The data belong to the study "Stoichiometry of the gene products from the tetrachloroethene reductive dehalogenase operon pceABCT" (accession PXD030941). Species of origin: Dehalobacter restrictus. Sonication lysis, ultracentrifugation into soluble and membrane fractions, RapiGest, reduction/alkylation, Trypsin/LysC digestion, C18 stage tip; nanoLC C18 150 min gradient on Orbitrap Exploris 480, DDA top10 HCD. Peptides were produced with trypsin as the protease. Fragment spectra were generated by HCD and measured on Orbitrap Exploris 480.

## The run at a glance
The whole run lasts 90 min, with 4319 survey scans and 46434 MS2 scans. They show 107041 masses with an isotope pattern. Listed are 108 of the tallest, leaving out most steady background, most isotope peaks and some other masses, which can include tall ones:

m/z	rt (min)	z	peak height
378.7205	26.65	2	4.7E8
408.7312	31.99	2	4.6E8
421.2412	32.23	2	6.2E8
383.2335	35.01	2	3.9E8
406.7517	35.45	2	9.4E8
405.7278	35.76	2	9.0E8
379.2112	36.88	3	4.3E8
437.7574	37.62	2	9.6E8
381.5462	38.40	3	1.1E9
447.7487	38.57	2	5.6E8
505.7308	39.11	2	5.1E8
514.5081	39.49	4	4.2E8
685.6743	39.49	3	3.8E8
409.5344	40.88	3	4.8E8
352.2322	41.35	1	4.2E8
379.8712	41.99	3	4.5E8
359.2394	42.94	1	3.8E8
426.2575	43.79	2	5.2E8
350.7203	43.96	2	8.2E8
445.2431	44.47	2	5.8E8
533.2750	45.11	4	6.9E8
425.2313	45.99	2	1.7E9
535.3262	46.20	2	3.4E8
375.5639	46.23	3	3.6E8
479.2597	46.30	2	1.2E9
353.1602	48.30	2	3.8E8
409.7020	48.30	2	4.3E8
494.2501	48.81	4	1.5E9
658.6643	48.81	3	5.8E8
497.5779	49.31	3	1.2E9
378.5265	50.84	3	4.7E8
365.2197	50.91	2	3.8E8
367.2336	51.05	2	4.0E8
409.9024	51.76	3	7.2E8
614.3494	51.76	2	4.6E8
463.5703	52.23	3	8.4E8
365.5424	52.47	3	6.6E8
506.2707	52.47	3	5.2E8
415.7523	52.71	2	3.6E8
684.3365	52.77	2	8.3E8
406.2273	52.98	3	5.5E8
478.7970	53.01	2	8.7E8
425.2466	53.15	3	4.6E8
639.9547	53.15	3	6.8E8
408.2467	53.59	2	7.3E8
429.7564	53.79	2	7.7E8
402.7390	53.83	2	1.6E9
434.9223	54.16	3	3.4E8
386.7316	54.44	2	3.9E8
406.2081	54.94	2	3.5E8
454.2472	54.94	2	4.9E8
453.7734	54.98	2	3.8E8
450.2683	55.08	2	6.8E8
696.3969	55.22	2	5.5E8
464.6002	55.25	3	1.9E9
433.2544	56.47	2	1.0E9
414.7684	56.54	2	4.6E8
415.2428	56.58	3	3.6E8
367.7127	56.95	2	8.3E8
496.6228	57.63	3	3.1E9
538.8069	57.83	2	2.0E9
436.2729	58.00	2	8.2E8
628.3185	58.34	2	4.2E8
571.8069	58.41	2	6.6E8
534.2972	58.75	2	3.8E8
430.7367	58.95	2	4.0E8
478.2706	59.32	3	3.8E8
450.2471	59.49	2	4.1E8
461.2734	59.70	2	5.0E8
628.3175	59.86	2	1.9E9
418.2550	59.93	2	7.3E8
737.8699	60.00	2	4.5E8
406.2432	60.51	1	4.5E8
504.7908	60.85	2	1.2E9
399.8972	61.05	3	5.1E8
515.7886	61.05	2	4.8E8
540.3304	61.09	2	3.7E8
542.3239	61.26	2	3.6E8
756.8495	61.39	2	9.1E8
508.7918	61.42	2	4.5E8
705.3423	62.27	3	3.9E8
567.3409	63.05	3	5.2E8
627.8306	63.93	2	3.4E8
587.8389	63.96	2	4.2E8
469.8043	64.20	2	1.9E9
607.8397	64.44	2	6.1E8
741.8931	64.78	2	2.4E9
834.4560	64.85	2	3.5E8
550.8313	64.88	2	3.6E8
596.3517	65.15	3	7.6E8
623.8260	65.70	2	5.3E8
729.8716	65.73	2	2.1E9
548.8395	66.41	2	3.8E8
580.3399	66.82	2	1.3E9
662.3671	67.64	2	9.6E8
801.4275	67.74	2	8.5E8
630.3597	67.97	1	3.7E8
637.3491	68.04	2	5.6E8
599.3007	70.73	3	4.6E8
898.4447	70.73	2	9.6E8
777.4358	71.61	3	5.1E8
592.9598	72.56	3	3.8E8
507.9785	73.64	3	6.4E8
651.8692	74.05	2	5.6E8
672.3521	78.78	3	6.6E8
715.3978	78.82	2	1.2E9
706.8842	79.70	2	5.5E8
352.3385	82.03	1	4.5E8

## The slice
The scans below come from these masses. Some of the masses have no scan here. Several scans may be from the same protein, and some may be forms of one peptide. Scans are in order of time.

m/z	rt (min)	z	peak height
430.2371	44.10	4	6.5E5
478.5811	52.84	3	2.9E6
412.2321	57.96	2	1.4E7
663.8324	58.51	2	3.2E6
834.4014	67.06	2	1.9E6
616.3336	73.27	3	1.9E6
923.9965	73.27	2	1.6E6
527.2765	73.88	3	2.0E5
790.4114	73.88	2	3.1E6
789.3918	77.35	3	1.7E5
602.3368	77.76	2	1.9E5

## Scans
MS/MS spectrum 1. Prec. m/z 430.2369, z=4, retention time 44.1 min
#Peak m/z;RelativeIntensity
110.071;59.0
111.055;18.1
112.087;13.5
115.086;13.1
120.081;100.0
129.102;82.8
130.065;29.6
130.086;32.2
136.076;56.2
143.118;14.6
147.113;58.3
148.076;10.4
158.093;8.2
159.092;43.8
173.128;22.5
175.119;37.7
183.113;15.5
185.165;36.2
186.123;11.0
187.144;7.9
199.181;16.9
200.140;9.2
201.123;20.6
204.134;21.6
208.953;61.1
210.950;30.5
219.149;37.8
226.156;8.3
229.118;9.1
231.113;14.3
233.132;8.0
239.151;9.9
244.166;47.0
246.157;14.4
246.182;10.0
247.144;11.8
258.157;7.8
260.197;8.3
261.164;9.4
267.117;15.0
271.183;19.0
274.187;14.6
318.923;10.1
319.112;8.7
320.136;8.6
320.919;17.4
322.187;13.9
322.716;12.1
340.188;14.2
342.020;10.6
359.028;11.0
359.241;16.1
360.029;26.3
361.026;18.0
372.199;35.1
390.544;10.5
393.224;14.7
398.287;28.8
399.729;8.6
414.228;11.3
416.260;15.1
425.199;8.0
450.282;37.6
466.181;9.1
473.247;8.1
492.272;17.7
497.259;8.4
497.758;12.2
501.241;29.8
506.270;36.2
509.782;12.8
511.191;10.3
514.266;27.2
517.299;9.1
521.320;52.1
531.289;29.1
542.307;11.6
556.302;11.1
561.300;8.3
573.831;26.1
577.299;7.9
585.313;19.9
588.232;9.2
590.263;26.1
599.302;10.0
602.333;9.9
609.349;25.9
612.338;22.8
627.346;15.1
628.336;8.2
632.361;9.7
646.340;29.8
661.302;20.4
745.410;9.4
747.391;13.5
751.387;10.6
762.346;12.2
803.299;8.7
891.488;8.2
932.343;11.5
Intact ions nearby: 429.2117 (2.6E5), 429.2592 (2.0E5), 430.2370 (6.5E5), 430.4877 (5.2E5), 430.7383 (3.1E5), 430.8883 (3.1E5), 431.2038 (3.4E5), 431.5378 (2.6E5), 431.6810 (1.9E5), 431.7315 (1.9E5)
Best candidate: RTNEAVRPSWAFRK (confidence 99%)
Identified fragments: imm. R-NH3 (112.087); imm. F (120.081); y1-H2O (129.102); y1-NH3 (130.086); y1 (147.113); imm. W (159.092); b2 (258.157); y4++ (261.164); b3 (372.199); b7++ (414.228); y3 (450.282); a4 (473.247); b9-NH3++ (497.758); b4 (501.241); b9++ (506.270); y4 (521.320); y9++ (573.831); y10++ (609.349); y7 (891.488)
Apparently also in the isolation window: VREELEDGIAR, charge 3, m/z 429.56; its peaks: y1 (175.119); y2 (246.157); y3 (359.241); y4 (416.260); b4 (514.266); y5 (531.289); b5 (627.346)

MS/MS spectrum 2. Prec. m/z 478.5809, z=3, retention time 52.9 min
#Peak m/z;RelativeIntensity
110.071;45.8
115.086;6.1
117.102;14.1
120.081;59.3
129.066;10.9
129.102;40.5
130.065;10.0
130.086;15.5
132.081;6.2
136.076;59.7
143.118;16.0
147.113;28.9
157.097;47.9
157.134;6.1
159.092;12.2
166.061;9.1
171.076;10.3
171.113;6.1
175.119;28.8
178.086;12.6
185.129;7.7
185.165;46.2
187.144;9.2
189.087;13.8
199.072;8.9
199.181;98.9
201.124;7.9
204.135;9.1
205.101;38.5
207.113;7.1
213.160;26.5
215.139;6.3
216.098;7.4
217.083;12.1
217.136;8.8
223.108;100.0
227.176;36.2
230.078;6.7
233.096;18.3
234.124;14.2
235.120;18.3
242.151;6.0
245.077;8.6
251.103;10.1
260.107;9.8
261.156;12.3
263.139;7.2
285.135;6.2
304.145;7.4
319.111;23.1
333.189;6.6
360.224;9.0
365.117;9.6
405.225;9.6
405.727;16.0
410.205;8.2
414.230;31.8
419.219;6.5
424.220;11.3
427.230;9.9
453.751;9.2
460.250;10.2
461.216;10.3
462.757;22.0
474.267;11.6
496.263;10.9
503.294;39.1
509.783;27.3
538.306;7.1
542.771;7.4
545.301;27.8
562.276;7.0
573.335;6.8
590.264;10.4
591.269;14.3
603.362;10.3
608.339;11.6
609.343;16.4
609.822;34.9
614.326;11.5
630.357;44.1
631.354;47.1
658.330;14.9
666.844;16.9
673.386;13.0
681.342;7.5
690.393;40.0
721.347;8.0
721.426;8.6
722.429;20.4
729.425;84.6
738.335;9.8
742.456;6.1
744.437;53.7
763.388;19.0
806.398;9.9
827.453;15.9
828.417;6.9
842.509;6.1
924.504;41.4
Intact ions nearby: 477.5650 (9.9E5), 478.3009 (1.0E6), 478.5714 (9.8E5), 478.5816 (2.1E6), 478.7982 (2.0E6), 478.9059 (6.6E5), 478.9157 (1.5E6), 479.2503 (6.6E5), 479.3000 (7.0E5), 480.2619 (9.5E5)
Best candidate: TNEAVRPSWAFR (confidence 90%)
Identified fragments: imm. F (120.081); imm. W (159.092); y1 (175.119); b2-NH3 (199.072); b2 (216.098); y7++ (460.250); y8++ (509.783); y9++ (545.301); y4-NH3 (562.276); y10++ (609.822); y11-NH3++ (658.330); y11++ (666.844); y6 (763.388)
Apparently also in the isolation window: VIIQGITGR, charge 2, m/z 478.80; its peaks: b2 (213.160); y3 (333.189); y5 (503.294); y6 (631.354); y7 (744.437)

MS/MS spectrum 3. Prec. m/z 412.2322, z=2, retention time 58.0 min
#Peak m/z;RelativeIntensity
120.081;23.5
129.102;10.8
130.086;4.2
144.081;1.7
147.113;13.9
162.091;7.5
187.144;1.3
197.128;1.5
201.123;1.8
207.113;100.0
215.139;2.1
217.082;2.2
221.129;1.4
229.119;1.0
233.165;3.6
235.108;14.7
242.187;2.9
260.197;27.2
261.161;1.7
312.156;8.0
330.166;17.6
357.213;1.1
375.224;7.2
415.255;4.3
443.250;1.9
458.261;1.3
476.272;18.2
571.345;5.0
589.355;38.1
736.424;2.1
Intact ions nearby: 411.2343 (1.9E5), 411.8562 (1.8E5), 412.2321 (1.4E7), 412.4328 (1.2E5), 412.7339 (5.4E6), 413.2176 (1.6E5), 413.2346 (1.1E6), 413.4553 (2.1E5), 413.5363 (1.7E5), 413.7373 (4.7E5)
Best candidate: SFLTDLK (confidence 99%)
Identified fragments: imm. F (120.081); y1-H2O (129.102); y1-NH3 (130.086); y1 (147.113); int(LT-CO) (187.144); int(LT-H2O) (197.128); int(DL-CO) (201.123); a2 (207.113); int(LT) (215.139); int(TD) (217.082); int(DL) (229.119); int(FL-CO) (233.165); b2 (235.108); y2-H2O (242.187); y2 (260.197); int(FL) (261.161); int(LTD-H2O) (312.156); int(LTD) (330.166); y3-H2O (357.213); y3 (375.224); int(LTDL) (443.250); y4-H2O (458.261); y4 (476.272); y5-H2O (571.345); y5 (589.355); y6 (736.424)

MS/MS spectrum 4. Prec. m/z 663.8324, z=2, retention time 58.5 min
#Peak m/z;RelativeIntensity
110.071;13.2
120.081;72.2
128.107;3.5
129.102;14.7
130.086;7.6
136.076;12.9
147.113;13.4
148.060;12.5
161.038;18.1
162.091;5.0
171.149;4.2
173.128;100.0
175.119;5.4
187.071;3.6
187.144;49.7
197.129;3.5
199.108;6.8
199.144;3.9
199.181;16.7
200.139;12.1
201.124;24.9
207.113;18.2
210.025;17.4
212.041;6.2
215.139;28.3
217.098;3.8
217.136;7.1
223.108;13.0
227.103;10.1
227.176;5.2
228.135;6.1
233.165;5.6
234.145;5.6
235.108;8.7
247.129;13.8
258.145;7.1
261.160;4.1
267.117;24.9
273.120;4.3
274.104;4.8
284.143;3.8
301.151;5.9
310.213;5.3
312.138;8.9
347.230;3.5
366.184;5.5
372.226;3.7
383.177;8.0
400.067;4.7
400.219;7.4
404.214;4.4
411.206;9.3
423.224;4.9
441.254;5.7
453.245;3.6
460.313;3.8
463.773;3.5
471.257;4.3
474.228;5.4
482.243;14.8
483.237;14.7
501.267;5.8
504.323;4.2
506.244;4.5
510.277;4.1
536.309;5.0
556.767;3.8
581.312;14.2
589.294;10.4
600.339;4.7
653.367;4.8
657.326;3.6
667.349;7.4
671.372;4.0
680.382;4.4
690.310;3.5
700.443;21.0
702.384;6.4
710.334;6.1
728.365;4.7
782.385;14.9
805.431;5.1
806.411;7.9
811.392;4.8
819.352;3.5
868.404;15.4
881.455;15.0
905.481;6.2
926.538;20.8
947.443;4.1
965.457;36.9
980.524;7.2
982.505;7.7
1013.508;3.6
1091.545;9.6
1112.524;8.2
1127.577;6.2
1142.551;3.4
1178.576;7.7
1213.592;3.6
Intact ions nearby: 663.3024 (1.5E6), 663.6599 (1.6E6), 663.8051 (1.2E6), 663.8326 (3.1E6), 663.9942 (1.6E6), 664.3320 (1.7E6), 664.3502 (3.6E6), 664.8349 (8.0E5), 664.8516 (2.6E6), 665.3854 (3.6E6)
Best candidate: TIFPGTGFTEEK (confidence 99%)
Identified fragments: imm. F (120.081); y1-H2O (129.102); y1-NH3 (130.086); y1 (147.113); a2 (187.144); b2-H2O (197.129); b2 (215.139); y2-H2O (258.145); b4-H2O (441.254); y9-H2O++ (474.228); y9++ (483.237); y4 (506.244); y10++ (556.767); y6 (710.334); y8 (868.404); y9-H2O (947.443); y9 (965.457); y10 (1112.524)

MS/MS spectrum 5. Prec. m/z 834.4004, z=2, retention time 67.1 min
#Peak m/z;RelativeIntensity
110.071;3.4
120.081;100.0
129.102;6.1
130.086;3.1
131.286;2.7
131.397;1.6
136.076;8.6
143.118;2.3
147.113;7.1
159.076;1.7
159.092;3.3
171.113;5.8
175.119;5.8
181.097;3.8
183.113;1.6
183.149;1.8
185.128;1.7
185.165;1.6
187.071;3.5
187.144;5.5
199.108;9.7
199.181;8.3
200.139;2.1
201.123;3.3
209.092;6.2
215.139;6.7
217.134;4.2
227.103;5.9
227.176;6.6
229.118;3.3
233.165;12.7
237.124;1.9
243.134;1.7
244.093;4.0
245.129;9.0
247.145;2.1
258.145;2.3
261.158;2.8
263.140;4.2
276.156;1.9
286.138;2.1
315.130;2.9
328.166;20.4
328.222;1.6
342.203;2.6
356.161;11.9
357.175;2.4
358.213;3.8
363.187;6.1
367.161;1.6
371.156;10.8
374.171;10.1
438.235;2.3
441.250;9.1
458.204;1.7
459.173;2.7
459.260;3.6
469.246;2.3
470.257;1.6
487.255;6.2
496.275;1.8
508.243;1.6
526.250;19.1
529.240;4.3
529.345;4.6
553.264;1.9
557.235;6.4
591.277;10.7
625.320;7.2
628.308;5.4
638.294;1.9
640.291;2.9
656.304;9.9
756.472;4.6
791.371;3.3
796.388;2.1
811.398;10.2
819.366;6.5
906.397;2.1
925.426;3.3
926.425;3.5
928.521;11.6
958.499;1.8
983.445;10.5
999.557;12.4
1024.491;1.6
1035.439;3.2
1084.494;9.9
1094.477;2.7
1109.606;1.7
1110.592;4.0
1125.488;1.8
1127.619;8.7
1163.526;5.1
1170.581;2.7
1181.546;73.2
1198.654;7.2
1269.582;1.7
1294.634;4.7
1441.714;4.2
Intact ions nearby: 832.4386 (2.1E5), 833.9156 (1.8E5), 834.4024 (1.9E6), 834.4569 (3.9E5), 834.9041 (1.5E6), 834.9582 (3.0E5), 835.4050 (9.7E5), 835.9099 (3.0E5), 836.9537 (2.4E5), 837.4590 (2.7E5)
Best candidate: EPFLPTGDWVYSEK (confidence 99%)
Identified fragments: imm. F (120.081); y1-H2O (129.102); y1-NH3 (130.086); imm. Y (136.076); y1 (147.113); int(TG) (159.076); imm. W (159.092); a2 (199.108); b2-H2O (209.092); int(PF-CO) (217.134); b2 (227.103); int(FL-CO) (233.165); int(PF) (245.129); y2-H2O (258.145); int(FL) (261.158); int(VY) (263.140); y2 (276.156); b3-H2O (356.161); int(PFL) (358.213); y3 (363.187); int(PTGD) (371.156); b3 (374.171); int(GDWV) (458.204); a4 (459.260); b4-H2O (469.246); b4 (487.255); y4-H2O (508.243); y4 (526.250); int(PTGDW) (557.235); y10++ (591.277); y5 (625.320); int(PTGDWV) (656.304); y6 (811.398); y7 (926.425); y8 (983.445); y9 (1084.494); y10 (1181.546); y11 (1294.634)
Apparently also in the isolation window: LLDEAQAGDNIGALLR, charge 2, m/z 834.95; its peaks: y1 (175.119); b2 (227.176); b3 (342.203); y5 (529.345); y7 (756.472); y9 (928.521); y10 (999.557); y11 (1127.619); y12 (1198.654)

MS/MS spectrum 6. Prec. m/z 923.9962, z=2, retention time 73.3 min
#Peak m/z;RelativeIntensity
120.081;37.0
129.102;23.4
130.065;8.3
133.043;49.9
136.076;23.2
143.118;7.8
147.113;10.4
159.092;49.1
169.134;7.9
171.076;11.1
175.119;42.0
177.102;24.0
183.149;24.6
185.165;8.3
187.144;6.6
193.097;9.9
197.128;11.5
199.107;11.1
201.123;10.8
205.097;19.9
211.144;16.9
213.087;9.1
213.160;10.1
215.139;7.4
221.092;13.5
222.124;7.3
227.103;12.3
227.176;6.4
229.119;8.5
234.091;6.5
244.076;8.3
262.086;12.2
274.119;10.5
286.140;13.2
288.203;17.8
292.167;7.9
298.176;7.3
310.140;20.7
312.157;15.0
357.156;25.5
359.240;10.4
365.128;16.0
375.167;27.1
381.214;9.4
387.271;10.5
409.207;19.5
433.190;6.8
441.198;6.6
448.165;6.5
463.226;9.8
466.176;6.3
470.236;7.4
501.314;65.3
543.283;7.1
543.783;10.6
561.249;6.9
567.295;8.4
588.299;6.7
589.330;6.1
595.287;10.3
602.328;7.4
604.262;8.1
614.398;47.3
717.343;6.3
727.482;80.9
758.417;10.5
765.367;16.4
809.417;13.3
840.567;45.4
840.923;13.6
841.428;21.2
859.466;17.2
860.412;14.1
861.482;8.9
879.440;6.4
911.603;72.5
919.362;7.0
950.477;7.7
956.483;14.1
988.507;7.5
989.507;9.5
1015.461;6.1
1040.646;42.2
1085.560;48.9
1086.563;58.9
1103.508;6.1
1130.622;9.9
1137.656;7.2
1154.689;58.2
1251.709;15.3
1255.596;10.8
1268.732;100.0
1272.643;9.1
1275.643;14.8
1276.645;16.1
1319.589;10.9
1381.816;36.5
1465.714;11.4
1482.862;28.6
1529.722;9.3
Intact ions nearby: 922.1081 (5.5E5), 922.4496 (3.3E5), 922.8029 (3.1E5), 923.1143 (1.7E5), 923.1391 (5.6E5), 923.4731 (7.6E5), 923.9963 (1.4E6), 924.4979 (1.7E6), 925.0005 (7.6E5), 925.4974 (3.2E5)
Best candidate: GFC[Carbamidomethyl]TLNNEAILINVLR (confidence 99%)
Identified fragments: imm. F (120.081); imm. C(cam) (133.043); y1 (175.119); a2 (177.102); int(TL-CO) (187.144); int(TL-H2O) (197.128); b2 (205.097); int(TL) (215.139); int(IL) (227.176); int(C[Carbamidomethyl]T-CO) (234.091); int(C[Carbamidomethyl]T-H2O) (244.076); int(C[Carbamidomethyl]T) (262.086); y2 (288.203); int(C[Carbamidomethyl]TL-H2O) (357.156); b3 (365.128); int(C[Carbamidomethyl]TL) (375.167); y3 (387.271); b4-H2O (448.165); b4 (466.176); y4 (501.314); b5-H2O (561.249); y5 (614.398); y6 (727.482); y7 (840.567); y8 (911.603); b8-NH3 (919.362); y9 (1040.646); y10-NH3 (1137.656); y10 (1154.689); y11-NH3 (1251.709); y11 (1268.732); y12 (1381.816); y13 (1482.862)
Apparently also in the isolation window: LVSAPVDEYLPPDVWPETGVQDLAR, charge 3, m/z 922.80; its peaks: b2 (213.160); y3 (359.240); y5 (602.328); y7 (758.417); y8 (859.466); y9 (988.507); y10 (1085.560)

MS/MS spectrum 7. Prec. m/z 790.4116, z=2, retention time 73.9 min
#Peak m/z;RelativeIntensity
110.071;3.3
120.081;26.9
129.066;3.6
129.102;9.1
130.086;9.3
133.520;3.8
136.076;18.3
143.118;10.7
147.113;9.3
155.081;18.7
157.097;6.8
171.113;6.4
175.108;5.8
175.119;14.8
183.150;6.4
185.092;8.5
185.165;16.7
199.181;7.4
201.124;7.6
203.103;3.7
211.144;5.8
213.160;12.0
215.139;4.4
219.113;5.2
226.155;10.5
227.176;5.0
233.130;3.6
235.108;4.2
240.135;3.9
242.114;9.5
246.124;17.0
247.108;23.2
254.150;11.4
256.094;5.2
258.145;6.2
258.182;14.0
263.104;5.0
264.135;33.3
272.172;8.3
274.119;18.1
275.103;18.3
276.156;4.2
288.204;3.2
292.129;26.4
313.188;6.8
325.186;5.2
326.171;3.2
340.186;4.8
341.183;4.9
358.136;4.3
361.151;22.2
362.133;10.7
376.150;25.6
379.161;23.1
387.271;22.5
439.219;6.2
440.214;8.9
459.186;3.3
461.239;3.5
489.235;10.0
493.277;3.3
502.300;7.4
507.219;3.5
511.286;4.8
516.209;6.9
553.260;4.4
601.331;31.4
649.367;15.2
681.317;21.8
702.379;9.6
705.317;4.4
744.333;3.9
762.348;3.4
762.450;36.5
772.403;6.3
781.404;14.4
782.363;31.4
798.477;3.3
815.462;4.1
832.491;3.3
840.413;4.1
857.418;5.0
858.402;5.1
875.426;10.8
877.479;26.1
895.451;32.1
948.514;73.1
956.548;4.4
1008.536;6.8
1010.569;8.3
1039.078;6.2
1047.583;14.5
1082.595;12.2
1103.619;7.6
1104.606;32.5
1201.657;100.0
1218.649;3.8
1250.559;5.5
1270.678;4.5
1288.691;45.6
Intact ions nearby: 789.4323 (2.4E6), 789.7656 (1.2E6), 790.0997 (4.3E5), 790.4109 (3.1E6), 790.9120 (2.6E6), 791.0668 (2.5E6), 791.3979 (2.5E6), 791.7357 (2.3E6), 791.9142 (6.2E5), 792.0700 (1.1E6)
Best candidate: QYSPGVADLFDVLR (confidence 99%)
Identified fragments: imm. F (120.081); int(GV-CO) (129.102); imm. Y (136.076); int(VA-CO) (143.118); int(PG) (155.081); int(GV) (157.097); int(VA) (171.113); y1 (175.119); int(SP) (185.092); int(VL-CO) (185.165); int(VL) (213.160); int(FD-CO) (235.108); int(SPG) (242.114); int(PGV) (254.150); int(FD) (263.104); a2 (264.135); b2-H2O (274.119); b2-NH3 (275.103); y2 (288.204); b2 (292.129); int(PGVA) (325.186); int(SPGV) (341.183); b3-H2O (361.151); b3-NH3 (362.133); b3 (379.161); y3 (387.271); int(PGVAD) (440.214); b4-NH3 (459.186); y4 (502.300); b5-NH3 (516.209); y11++ (601.331); y5 (649.367); y6 (762.450); precursor-H2O++ (781.404); y7 (877.479); y8 (948.514); y9 (1047.583); y10 (1104.606); y11 (1201.657); y12-H2O (1270.678); y12 (1288.691)

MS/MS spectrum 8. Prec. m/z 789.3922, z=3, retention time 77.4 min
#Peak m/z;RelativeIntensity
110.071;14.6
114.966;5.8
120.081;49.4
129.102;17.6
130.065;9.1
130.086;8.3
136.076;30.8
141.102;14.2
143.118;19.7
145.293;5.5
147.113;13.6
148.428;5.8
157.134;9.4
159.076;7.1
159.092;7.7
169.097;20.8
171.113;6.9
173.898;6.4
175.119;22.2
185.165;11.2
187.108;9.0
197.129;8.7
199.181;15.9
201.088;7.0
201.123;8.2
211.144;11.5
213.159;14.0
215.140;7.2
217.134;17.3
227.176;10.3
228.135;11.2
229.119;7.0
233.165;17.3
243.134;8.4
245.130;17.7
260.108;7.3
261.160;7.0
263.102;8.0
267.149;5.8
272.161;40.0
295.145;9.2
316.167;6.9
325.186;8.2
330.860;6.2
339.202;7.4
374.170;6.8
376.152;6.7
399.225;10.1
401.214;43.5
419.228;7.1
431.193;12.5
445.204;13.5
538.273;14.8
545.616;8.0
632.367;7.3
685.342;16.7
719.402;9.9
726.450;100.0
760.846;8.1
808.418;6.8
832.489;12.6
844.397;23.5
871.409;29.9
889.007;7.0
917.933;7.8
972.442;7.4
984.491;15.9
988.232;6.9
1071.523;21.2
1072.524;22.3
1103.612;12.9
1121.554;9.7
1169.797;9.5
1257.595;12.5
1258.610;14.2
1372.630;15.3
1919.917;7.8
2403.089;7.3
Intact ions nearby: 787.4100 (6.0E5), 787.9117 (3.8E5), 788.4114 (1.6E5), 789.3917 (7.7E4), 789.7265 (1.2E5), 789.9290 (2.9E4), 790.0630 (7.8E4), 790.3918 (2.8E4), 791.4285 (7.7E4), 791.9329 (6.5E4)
Best candidate: TGIIFFPAFDWSLGEFHPER (confidence 99%)
Identified fragments: imm. H (110.071); imm. F (120.081); b2 (159.076); imm. W (159.092); y1 (175.119); b3 (272.161); int(FPA) (316.167); y3 (401.214); int(PAFD) (431.193); y4 (538.273); y5 (685.342); y14++ (844.397); y7 (871.409); y15++ (917.933); y8 (984.491); y9 (1071.523); y9 iso1 (1072.524); y10 (1257.595); y11 (1372.630)

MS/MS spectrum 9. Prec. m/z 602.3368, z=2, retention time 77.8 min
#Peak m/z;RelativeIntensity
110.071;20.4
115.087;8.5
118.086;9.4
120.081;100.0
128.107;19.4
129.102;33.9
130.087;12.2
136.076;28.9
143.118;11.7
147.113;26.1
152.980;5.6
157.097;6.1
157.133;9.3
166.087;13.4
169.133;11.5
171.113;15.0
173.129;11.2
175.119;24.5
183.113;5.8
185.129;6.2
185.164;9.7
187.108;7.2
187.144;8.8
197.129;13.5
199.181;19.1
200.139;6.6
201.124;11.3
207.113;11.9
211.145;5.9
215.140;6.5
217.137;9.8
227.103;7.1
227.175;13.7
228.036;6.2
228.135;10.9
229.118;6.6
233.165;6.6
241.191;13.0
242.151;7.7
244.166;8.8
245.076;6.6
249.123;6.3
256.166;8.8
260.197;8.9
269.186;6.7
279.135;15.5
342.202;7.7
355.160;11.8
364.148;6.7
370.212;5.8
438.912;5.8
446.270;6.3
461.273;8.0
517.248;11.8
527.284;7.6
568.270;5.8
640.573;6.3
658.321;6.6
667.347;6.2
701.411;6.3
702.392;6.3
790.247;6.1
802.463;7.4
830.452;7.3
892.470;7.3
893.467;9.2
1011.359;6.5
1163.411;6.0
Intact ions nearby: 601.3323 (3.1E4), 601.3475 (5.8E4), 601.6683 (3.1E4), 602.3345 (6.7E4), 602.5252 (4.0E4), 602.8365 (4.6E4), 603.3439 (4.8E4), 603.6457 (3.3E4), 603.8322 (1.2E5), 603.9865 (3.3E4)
Best candidate: unknown

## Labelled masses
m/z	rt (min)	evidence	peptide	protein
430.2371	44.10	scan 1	RTNEAVRPSWAFRK	Histone deacetylase (A0A857DJ69)
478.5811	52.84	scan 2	TNEAVRPSWAFR	Histone deacetylase (A0A857DJ69)
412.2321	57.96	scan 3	SFLTDLK	Histone deacetylase (A0A857DJ69)
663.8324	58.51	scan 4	TIFPGTGFTEEK	Histone deacetylase (A0A857DJ69)
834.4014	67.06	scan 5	EPFLPTGDWVYSEK	Histone deacetylase (A0A857DJ69)
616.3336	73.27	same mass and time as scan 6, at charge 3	GFC[Carbamidomethyl]TLNNEAILINVLR	Histone deacetylase (A0A857DJ69)
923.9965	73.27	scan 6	GFC[Carbamidomethyl]TLNNEAILINVLR	Histone deacetylase (A0A857DJ69)
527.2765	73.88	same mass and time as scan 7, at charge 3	QYSPGVADLFDVLR	Histone deacetylase (A0A857DJ69)
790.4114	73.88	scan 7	QYSPGVADLFDVLR	Histone deacetylase (A0A857DJ69)
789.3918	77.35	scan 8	TGIIFFPAFDWSLGEFHPER	Histone deacetylase (A0A857DJ69)
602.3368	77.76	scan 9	unknown	-

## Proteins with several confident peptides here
- Scans 1, 2, 3, 4, 5, 6, 7 and 8: 8 peptides of Histone deacetylase (GQ588_07645, A0A857DJ69). These scans cover residues 4-23, 47-60, 118-133, 175-186 and 314-348 of its 443 residues.